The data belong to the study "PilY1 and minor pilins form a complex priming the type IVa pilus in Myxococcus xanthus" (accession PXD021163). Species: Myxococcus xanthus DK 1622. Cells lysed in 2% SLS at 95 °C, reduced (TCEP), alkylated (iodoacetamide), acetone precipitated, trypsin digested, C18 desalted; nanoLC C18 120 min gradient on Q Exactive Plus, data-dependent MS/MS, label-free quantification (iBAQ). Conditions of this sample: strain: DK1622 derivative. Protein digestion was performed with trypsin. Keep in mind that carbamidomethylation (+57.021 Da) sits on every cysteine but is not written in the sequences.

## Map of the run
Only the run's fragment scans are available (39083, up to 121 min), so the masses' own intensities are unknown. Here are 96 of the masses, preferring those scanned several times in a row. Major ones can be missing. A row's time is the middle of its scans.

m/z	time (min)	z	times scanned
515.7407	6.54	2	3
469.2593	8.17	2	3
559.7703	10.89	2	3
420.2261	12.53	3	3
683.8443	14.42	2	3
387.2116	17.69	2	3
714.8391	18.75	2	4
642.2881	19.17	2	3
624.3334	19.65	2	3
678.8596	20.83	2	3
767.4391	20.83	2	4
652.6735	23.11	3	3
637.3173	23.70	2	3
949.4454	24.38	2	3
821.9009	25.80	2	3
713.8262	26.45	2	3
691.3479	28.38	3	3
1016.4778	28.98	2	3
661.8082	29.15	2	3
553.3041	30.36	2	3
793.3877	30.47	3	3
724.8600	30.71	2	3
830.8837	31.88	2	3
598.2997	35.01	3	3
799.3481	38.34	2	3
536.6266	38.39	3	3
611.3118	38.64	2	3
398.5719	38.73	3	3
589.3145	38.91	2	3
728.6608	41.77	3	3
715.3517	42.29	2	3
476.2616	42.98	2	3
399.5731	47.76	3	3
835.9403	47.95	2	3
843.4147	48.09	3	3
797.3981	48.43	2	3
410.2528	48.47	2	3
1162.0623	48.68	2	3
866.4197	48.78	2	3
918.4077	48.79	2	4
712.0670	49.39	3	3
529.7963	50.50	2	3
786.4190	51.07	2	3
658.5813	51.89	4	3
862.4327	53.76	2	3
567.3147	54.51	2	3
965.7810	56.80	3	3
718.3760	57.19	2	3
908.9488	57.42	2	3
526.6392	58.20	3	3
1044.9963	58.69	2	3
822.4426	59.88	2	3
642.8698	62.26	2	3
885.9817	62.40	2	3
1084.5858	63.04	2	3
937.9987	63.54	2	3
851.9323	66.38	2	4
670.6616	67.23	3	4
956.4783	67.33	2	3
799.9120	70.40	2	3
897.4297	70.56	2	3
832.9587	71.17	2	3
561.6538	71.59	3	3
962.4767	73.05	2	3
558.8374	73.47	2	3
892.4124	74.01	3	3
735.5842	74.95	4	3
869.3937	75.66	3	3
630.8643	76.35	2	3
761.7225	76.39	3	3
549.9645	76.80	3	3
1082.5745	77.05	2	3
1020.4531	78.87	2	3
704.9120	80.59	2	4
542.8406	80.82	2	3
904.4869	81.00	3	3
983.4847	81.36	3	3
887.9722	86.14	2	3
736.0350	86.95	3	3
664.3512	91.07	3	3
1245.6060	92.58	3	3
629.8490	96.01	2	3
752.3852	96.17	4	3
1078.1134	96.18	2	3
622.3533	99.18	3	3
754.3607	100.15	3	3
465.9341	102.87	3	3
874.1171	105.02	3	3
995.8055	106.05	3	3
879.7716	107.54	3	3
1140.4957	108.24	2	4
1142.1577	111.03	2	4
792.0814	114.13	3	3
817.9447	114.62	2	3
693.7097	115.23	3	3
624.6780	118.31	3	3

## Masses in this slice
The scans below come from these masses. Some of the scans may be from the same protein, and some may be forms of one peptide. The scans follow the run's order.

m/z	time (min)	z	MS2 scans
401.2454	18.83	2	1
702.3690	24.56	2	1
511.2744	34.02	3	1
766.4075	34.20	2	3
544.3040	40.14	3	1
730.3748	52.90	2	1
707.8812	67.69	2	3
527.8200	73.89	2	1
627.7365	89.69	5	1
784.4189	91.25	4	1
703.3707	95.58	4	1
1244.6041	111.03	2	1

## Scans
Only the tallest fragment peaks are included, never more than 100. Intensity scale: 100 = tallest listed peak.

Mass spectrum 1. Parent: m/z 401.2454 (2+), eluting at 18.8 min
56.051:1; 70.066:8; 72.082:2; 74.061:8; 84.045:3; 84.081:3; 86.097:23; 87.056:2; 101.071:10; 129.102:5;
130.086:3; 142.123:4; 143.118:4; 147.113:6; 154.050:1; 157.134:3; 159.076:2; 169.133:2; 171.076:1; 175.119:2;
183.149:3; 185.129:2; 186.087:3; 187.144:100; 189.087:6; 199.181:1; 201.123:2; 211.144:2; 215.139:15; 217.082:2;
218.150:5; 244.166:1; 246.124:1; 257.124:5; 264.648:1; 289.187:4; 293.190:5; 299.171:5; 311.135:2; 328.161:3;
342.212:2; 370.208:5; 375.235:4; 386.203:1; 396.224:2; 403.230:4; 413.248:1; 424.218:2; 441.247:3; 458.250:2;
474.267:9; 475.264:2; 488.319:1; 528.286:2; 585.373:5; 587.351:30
Fragment assignments: 74.06 a1; 84.08 immonium K-NH3; 86.10 immonium L/I; 87.06 immonium N; 129.10 y1-H2O; 130.09 y1-NH3; 147.11 y1; 157.13 internal LA-CO; 185.13 internal LA; 186.09 internal AN; 187.14 a2; 201.12 y2-NH3; 215.14 b2; 218.15 y2; 257.12 internal ANA; 289.19 y3; 299.17 internal LAN; 328.16 internal ANAA; 342.21 y7-NH3++; 370.21 internal LANA; 386.20 y4-NH3; 403.23 y4; 474.27 y5; 587.35 y6
Call: TILANAAK - 99%
Protein: Large ribosomal subunit protein uL6 (rplF, Q1D760)

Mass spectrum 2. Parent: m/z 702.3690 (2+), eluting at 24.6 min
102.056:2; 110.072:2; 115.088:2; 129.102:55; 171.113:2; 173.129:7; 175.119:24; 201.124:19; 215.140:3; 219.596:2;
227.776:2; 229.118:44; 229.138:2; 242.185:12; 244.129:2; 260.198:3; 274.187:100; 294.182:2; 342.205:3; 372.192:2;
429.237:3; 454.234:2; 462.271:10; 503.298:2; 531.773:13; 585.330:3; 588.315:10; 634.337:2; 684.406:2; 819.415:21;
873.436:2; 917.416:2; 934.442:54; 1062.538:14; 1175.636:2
Fragment assignments: 102.06 immonium E; 175.12 y1; 201.12 a2; 229.12 b2; 242.19 internal IK; 244.13 internal KD; 342.21 b3; 503.30 y4; 531.77 y9++; 585.33 b5; 588.32 y10++; 634.34 y5; 819.42 y7; 917.42 y8-NH3; 934.44 y8; 1062.54 y9; 1175.64 y10
Call: VEIKDGQMTVQR - 99%
Protein: Large ribosomal subunit protein uL6 (rplF, Q1D760)

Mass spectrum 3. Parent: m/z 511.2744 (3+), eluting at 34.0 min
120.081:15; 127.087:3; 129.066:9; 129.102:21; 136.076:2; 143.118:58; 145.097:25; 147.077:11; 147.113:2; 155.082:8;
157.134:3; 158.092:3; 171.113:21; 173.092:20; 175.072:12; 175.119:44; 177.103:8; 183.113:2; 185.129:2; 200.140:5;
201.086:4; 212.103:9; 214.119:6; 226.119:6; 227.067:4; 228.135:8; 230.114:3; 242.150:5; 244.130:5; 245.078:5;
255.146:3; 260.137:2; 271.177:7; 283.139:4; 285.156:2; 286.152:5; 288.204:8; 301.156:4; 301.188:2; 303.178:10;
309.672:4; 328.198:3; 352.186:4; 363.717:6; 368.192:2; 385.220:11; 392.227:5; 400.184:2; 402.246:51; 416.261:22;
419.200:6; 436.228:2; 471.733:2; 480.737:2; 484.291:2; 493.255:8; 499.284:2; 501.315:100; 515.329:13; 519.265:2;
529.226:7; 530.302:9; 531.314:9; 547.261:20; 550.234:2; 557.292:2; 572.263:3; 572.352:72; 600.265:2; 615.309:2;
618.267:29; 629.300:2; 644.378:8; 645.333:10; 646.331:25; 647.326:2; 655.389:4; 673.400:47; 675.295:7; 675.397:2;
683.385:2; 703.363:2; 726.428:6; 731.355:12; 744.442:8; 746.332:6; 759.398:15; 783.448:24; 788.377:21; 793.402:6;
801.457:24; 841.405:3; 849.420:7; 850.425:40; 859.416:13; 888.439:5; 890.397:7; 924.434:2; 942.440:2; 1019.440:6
Fragment assignments: 129.07 internal GA; 143.12 internal LG-CO; 145.10 internal AT-CO; 147.08 a2; 155.08 internal AT-H2O; 157.13 internal AL-CO; 158.09 y1-NH3; 171.11 internal LG; 173.09 internal AT; 175.07 b2; 175.12 y1; 185.13 internal AL; 200.14 internal NI-CO; 201.09 b4-NH3++; 212.10 internal GAT-H2O; 214.12 internal VN; 228.14 internal NI; 230.11 internal GAT; 242.15 internal ALG; 244.13 internal DK; 271.18 y2-NH3; 285.16 internal AVN; 288.20 y2; 328.20 y6-H2O++; 363.72 y7-H2O++; 385.22 y3-NH3; 392.23 y8-H2O++; 400.18 b4-H2O; 402.25 y3; 471.73 b10-H2O++; 480.74 b10++; 484.29 y4-NH3; 501.32 y4; 529.23 b5-H2O; 572.35 y5; 600.27 b6-H2O; 618.27 b6; 655.39 y6-H2O; 673.40 y6; 703.36 a7; 726.43 y7-H2O; 731.36 b7; 744.44 y7; 783.45 y8-H2O; 788.38 b8; 801.46 y8; 841.41 b9-H2O; 859.42 b9
Call: SSDKEALGATAVNIR - 99%
Protein: Large ribosomal subunit protein uL6 (rplF, Q1D760)
Likely co-fragmented peptide: FRDQVEDEVIQR, charge 3, m/z 511.93; its peaks: 303.18 y2; 416.26 y3; 515.33 y4; 547.26 b4; 646.33 b5; 759.40 y6; 888.44 y7; 890.40 b7; 1019.44 b8

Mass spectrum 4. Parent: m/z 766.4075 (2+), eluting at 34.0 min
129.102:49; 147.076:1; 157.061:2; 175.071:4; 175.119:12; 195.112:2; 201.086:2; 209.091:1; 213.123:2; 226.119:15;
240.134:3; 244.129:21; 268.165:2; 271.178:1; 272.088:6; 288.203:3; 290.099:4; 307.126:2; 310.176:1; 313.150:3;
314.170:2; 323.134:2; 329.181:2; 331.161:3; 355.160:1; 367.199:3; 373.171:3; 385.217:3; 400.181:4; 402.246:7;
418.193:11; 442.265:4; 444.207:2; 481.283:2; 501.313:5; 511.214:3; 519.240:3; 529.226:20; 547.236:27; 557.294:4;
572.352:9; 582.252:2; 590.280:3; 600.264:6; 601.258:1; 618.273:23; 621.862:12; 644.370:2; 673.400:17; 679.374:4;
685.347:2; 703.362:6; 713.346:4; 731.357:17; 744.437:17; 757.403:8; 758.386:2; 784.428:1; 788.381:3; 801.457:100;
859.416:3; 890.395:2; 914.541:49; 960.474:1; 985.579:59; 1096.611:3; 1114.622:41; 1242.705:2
Same neutral mass as scan 3, in a different charge state and at about the same time. Recurring here: scan 3's y1, y2, y3, y4, y5, y6, y7 and y8.
Fragment assignments: 147.08 a2; 157.06 b2-H2O; 175.07 b2; 175.12 y1; 201.09 internal EA; 244.13 internal DK; 271.18 y2-NH3; 272.09 b3-H2O; 288.20 y2; 290.10 b3; 313.15 internal SDK-H2O; 314.17 internal EAL; 329.18 internal KEA; 331.16 internal SDK; 355.16 internal DKE-H2O; 373.17 internal DKE; 385.22 y3-NH3; 400.18 b4-H2O; 402.25 y3; 418.19 b4; 442.27 internal KEAL; 444.21 internal DKEA; 501.31 y4; 519.24 a5; 529.23 b5-H2O; 547.24 b5; 572.35 y5; 590.28 a6; 600.26 b6-H2O; 618.27 b6; 621.86 y12++; 673.40 y6; 679.37 y13++; 703.36 a7; 713.35 b7-H2O; 731.36 b7; 744.44 y7; 757.40 precursor-H2O++; 784.43 y8-NH3; 788.38 b8; 801.46 y8; 859.42 b9; 914.54 y9; 985.58 y10; 1096.61 y11-H2O; 1114.62 y11
Call: SSDKEALGATAVNIR - 99%
Protein: Large ribosomal subunit protein uL6 (rplF, Q1D760)

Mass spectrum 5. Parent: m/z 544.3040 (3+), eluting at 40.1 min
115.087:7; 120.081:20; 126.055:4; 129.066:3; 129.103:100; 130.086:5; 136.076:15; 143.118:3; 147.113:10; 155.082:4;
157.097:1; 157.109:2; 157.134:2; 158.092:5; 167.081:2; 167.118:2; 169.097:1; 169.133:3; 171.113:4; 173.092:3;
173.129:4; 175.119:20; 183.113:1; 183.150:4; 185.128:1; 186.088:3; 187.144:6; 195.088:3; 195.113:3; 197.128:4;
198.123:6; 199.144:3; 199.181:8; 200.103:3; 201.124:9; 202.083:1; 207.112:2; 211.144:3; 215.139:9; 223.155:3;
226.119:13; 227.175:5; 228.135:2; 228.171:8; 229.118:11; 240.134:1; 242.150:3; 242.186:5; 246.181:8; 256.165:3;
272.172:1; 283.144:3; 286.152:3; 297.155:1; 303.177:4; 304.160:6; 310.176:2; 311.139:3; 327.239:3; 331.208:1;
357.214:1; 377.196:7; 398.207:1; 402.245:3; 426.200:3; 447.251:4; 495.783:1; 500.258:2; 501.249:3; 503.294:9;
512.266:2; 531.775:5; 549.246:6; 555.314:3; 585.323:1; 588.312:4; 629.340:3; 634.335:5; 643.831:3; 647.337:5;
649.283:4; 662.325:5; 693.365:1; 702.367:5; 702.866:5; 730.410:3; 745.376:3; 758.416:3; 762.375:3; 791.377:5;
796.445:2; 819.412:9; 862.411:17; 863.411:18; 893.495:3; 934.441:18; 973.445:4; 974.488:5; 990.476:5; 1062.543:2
Against scan 2, the neutral mass is about 227.17 Da heavier. Shared peaks include scan 2's y1, y4, y5, y7, y8, y9, y9++ and y10++.
Fragment assignments: 157.11 y1-H2O; 158.09 y1-NH3; 175.12 y1; 211.14 b2-NH3; 228.17 b2; 286.15 y2-NH3; 303.18 y2; 327.24 b3; 402.25 y3; 503.29 y4; 531.78 y9++; 588.31 y10++; 634.34 y5; 643.83 y11-H2O++; 693.37 y12-H2O++; 702.37 y12++; 702.87 y12++ isotope; 819.41 y7; 934.44 y8; 1062.54 y9
Call: VKVEIKDGQMTVQR - 99%
Protein: Large ribosomal subunit protein uL6 (rplF, Q1D760)

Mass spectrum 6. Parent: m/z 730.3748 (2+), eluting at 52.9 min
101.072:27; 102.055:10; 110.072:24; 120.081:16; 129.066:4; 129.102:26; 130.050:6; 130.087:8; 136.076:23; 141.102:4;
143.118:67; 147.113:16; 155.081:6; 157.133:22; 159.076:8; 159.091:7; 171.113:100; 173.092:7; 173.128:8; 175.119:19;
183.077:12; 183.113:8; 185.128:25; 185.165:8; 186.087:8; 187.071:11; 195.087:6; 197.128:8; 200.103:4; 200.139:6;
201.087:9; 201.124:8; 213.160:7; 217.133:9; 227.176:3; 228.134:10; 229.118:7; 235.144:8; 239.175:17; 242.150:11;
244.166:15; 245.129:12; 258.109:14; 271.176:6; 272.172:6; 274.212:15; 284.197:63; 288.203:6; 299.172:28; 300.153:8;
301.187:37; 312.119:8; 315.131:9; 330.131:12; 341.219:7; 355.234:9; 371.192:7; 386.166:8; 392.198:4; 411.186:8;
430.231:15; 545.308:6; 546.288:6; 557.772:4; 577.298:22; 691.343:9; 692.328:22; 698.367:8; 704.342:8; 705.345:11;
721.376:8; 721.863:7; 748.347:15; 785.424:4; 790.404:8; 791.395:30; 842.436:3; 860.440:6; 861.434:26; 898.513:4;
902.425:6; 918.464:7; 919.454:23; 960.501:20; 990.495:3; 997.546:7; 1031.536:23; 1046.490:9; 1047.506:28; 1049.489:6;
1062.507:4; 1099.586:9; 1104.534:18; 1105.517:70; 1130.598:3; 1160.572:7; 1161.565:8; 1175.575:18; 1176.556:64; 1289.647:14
Fragment assignments: 101.07 immonium Q; 102.06 immonium E; 120.08 immonium F; 129.07 internal AG; 129.10 y1-H2O; 130.09 y1-NH3; 143.12 a2; 147.11 y1; 155.08 internal GP; 157.13 internal IA-CO; 159.08 internal GE-CO; 171.11 b2; 185.13 internal IA; 185.17 internal VI-CO; 187.07 internal GE; 200.14 internal QV-CO; 213.16 internal VI; 228.13 internal QV; 242.15 internal IAG; 244.17 y2; 258.11 internal EQ; 284.20 b3; 301.19 y3; 315.13 internal GEQ; 341.22 internal VIAG; 355.23 b4; 371.19 internal IAGE; 386.17 internal AGEQ; 430.23 y4; 577.30 y5; 692.33 y6; 721.38 precursor-H2O++; 721.86 precursor-NH3++; 791.40 y7; 902.43 y8-NH3; 919.45 y8; 1105.52 y10; 1176.56 y11; 1289.65 y12
Call: AVIAGEQVN(+0.98)FEGPK - 98%
Protein: Large ribosomal subunit protein uL6 (rplF, Q1D760)

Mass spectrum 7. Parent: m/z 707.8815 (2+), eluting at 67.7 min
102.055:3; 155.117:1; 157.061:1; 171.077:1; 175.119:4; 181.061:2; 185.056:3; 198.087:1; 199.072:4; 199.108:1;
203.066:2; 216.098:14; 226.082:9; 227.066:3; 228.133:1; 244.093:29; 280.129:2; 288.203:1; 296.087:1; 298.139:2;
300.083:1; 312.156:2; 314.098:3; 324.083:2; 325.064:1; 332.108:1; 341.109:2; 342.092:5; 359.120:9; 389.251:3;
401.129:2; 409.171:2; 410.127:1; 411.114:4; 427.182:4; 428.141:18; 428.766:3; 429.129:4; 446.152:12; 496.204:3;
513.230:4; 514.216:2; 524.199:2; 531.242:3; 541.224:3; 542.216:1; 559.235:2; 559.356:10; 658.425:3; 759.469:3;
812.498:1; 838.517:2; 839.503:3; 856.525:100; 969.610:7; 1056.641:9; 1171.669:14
Fragment assignments: 102.06 immonium E; 175.12 y1; 185.06 internal DS-H2O; 199.11 internal PT; 203.07 internal DS; 216.10 a2; 226.08 b2-H2O; 227.07 b2-NH3; 244.09 b2; 288.20 y2; 314.10 internal EDS-H2O; 332.11 internal EDS; 341.11 b3-H2O; 342.09 b3-NH3; 359.12 b3; 389.25 y3; 428.14 b4-H2O; 428.77 y8++; 429.13 b4-NH3; 446.15 b4; 531.24 a5; 541.22 b5-H2O; 559.24 b5; 559.36 y5; 658.43 y6; 759.47 y7; 838.52 y8-H2O; 839.50 y8-NH3; 856.53 y8; 969.61 y9; 1056.64 y10; 1171.67 y11
Call: NEDSLPTVGLTLR - 99%
Protein: Large ribosomal subunit protein uL6 (rplF, Q1D760)

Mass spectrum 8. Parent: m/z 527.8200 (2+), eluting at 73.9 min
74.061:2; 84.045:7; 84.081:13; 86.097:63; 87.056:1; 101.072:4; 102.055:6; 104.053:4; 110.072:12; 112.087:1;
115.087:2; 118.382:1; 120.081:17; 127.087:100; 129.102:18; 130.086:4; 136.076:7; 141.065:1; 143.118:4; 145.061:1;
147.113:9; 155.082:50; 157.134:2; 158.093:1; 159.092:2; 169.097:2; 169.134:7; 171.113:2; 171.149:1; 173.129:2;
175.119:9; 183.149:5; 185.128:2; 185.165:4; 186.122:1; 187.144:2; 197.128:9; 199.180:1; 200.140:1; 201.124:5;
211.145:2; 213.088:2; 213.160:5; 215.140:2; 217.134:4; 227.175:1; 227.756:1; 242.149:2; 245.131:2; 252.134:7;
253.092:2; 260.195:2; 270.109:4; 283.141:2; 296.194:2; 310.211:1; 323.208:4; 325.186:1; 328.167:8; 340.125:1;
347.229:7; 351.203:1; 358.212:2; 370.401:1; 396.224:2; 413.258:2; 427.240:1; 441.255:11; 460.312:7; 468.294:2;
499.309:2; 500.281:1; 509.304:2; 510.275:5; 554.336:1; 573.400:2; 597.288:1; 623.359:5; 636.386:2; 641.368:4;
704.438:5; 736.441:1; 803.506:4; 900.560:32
Fragment assignments: 84.08 immonium K-NH3; 86.10 immonium L/I; 104.05 immonium M; 127.09 a2; 129.10 y1-H2O; 130.09 y1-NH3; 147.11 y1; 155.08 b2; 169.13 internal PV-CO; 173.13 internal IS-CO; 197.13 internal PV; 199.18 internal LI-CO; 201.12 internal IS; 227.18 internal LI; 245.13 internal ML; 252.13 b3; 260.20 y2; 323.21 a4; 328.17 internal PVM; 347.23 y3; 351.20 b4; 441.26 internal PVML; 460.31 y4; 499.31 y9++; 554.34 internal PVMLI; 573.40 y5; 641.37 internal PVMLIS; 704.44 y6; 803.51 y7; 900.56 y8
Call: GPPVMLISLK - 99%
Protein: SNF2/helicase domain protein (MXAN_2258, Q1DA44)

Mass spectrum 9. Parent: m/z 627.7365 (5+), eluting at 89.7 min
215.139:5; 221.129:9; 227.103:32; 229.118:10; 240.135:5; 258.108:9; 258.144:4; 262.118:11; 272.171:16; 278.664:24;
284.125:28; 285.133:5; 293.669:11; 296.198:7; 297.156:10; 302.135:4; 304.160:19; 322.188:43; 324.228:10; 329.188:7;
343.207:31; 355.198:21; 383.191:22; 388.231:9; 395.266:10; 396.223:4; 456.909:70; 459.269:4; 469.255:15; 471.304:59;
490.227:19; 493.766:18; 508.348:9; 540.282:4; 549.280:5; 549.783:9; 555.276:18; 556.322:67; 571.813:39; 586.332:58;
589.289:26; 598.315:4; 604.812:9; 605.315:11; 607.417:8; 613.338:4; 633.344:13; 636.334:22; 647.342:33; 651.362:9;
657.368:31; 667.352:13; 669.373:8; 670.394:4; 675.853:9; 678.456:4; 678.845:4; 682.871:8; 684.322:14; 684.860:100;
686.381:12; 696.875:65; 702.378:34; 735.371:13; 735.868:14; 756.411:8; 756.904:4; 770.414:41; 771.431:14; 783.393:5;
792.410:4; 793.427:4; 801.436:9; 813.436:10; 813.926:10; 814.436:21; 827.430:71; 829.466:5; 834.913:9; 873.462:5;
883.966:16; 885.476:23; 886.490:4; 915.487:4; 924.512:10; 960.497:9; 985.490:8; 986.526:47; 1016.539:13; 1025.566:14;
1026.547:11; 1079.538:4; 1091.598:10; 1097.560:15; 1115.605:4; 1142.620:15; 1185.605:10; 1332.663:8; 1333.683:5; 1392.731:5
Fragment assignments: 227.10 internal PE; 229.12 internal EV; 240.14 internal SLG-H2O; 258.14 internal SLG; 262.12 internal FN; 272.17 y2; 284.13 internal PEG; 285.13 internal HF; 293.67 y5++; 296.20 internal PVV; 302.14 internal TAE; 322.19 b3; 343.21 y3; 383.19 internal PEGV; 456.91 y13+++; 469.26 b4; 471.30 y4; 493.77 y9++; 549.28 b10++; 555.28 internal PEGVTA; 571.81 y11++; 586.33 y5; 636.33 y12++; 647.34 b12++; 651.36 b6-H2O; 669.37 b6; 670.39 internal PVVFNL; 675.85 y13-H2O++; 684.86 y13++; 696.88 b13++; 770.41 b14++; 814.44 y7; 827.43 b15++; 873.46 b8; 883.97 b16++; 885.48 y8; 960.50 b9; 986.53 y9; 1079.54 b10-H2O; 1097.56 b10; 1142.62 y11; 1332.66 b25++; 1392.73 b13
Call: AIHFSLGFSHPVVFNLPEGVTAEVDKAPR - 99%
Protein: Large ribosomal subunit protein uL6 (rplF, Q1D760)
Likely co-fragmented peptide: DAAPAQVLVTNVLVADER, charge 3, m/z 627.68; its peaks: 258.11 b3; 304.16 y2; 490.23 y4; 702.38 y6; 915.49 y8; 1016.54 y9; 1115.61 y10

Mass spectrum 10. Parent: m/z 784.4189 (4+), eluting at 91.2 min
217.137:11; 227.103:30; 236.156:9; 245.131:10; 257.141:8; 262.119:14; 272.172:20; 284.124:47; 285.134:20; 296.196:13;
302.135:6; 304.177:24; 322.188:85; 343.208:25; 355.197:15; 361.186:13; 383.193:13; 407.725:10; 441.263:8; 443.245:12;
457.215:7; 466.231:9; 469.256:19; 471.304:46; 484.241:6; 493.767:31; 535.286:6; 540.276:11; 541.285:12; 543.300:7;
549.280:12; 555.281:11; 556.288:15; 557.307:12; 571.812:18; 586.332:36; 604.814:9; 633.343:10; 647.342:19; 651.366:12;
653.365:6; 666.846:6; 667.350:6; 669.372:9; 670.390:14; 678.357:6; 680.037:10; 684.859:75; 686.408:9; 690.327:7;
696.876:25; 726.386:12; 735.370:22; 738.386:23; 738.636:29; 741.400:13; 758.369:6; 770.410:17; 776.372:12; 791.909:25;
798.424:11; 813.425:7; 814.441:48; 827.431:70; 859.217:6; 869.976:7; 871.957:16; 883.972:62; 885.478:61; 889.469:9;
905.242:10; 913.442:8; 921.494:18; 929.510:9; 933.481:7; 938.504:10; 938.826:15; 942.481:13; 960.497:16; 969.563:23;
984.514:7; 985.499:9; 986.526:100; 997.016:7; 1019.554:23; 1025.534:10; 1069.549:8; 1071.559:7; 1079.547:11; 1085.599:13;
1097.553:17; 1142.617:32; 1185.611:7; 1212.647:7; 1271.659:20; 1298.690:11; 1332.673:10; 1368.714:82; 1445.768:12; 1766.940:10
Same neutral mass as scan 9, at another charge, but 2 min later. Recurring here: that scan's y5, y7, y8, y9, y9++, y11, y11++ and y13++.
Fragment assignments: 227.10 internal PE; 236.16 y4++; 257.14 internal HF-CO; 262.12 internal FN; 272.17 y2; 284.12 internal PEG; 285.13 internal HF; 296.20 internal PVV; 302.14 internal TAE; 304.18 b3-H2O; 322.19 b3; 343.21 y3; 361.19 internal VFN; 383.19 internal PEGV; 407.73 y7++; 441.26 a4; 443.25 y8++; 469.26 b4; 471.30 y4; 484.24 internal PEGVT; 493.77 y9++; 540.28 b10-H2O++; 543.30 y10++; 549.28 b10++; 555.28 internal PEGVTA; 556.29 b5; 557.31 internal PVVFN; 571.81 y11++; 586.33 y5; 647.34 b12++; 651.37 b6-H2O; 669.37 b6; 670.39 internal PVVFNL; 680.04 y19+++; 684.86 y13++; 696.88 b13++; 726.39 b7; 738.39 y27++++; 738.64 y27++++ isotope; 741.40 y14++; 770.41 b14++; 798.42 y15++; 814.44 y7; 827.43 b15++; 871.96 y16++; 883.97 b16++; 885.48 y8; 889.47 y25+++; 921.49 y17++; 942.48 b9-H2O; 960.50 b9; 986.53 y9; 997.02 b18++; 1019.55 y19++; 1025.53 b19++; 1079.55 b10-H2O; 1085.60 y10; 1097.55 b10; 1142.62 y11; 1271.66 y12; 1332.67 b25++; 1368.71 y13; 1766.94 b16
Call: AIHFSLGFSHPVVFNLPEGVTAEVDKAPR - 99%
Protein: Large ribosomal subunit protein uL6 (rplF, Q1D760)

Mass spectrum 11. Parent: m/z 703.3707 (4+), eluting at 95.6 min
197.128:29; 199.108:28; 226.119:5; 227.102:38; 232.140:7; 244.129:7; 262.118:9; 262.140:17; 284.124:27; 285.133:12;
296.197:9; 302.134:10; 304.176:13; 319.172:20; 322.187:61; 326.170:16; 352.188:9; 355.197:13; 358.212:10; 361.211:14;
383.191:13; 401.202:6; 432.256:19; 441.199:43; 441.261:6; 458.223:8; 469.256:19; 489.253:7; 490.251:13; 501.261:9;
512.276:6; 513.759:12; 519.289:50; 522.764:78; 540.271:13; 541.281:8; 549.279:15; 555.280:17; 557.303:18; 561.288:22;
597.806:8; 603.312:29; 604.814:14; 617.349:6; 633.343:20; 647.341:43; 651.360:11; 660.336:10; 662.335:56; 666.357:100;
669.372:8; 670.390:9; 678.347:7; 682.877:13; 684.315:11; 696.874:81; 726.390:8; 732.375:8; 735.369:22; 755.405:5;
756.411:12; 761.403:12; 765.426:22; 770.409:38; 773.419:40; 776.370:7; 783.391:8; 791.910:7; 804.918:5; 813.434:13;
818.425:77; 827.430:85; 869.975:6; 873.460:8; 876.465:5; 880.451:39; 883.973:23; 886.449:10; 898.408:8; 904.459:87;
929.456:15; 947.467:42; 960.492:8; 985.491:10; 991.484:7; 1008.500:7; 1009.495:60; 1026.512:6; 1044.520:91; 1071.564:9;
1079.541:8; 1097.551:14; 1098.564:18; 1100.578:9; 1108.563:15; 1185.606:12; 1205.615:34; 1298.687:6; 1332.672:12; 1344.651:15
Relative to scan 9, this peptide measures about 324.19 Da lighter. Recurring here: scan 9's b10, b10++, b12++, b13++, b14++, b15++, b16++ and b25++. Moved by the same mass: that scan's y5 to 262.14 (y2 here), y7 to 490.25 (y4 here), y8 to 561.29 (y5 here), y9 to 662.34 (y6 here), y11 to 818.43 (y8 here).
Fragment assignments: 197.13 internal PV; 199.11 internal PE-CO; 227.10 internal PE; 244.13 y2-H2O; 262.12 internal FN; 262.14 y2; 284.12 internal PEG; 285.13 internal HF; 296.20 internal PVV; 302.13 internal TAE; 304.18 b3-H2O; 322.19 b3; 361.21 y3; 383.19 internal PEGV; 401.20 y8-NH3++; 441.26 a4; 469.26 b4; 490.25 y4; 513.76 y10-H2O++; 522.76 y10++; 540.27 b10-H2O++; 549.28 b10++; 555.28 internal PEGVTA; 561.29 y5; 597.81 b11++; 647.34 b12++; 651.36 b6-H2O; 662.34 y6; 669.37 b6; 670.39 internal PVVFNL; 696.87 b13++; 726.39 b7; 761.40 y7; 770.41 b14++; 818.43 y8; 827.43 b15++; 873.46 b8; 883.97 b16++; 929.46 y9-H2O; 947.47 y9; 960.49 b9; 1026.51 y10-H2O; 1044.52 y10; 1079.54 b10-H2O; 1097.55 b10; 1098.56 b10 isotope; 1332.67 b25++
Call: AIHFSLGFSHPVVFNLPEGVTAEVDK - 99%
Protein: Large ribosomal subunit protein uL6 (rplF, Q1D760)

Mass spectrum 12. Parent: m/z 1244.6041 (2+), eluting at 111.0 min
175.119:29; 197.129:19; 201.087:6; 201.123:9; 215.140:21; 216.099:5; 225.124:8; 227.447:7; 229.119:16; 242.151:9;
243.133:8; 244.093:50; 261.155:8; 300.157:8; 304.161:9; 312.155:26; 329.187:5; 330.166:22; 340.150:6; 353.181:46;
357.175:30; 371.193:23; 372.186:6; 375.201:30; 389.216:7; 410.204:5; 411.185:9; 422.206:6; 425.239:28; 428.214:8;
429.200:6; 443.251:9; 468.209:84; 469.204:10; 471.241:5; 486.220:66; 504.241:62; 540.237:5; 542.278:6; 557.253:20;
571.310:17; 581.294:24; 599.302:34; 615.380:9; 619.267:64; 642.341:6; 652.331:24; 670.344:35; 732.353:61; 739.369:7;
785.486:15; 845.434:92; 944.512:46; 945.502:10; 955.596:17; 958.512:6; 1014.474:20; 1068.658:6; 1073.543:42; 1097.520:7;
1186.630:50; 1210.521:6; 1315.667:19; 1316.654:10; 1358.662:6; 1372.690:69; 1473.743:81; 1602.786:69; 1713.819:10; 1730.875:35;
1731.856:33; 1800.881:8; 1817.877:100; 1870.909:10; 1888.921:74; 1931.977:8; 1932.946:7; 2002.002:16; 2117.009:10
Fragment assignments: no ion series assigned
Call: none found

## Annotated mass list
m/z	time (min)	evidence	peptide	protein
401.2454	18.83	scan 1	TILANAAK	rplF
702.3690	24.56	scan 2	VEIKDGQMTVQR	rplF
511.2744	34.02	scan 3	SSDKEALGATAVNIR	rplF
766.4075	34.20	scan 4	SSDKEALGATAVNIR	rplF
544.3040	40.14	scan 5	VKVEIKDGQMTVQR	rplF
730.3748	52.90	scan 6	AVIAGEQVN(+0.98)FEGPK	rplF
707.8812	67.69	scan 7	NEDSLPTVGLTLR	rplF
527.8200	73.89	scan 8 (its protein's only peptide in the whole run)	GPPVMLISLK	SNF2/helicase domain protein (Q1DA44) (rests on one peptide)
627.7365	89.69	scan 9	AIHFSLGFSHPVVFNLPEGVTAEVDKAPR	rplF
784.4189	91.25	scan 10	AIHFSLGFSHPVVFNLPEGVTAEVDKAPR	rplF
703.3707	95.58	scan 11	AIHFSLGFSHPVVFNLPEGVTAEVDK	rplF
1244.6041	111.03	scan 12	not assigned	-

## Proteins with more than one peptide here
- Scans 1, 2, 3, 4, 5, 6, 7, 9, 10 and 11: 8 peptides of Large ribosomal subunit protein uL6 (rplF, Q1D760). These scans cover residues 17-30, 41-54, 70-77 and 102-158 of its 188 residues.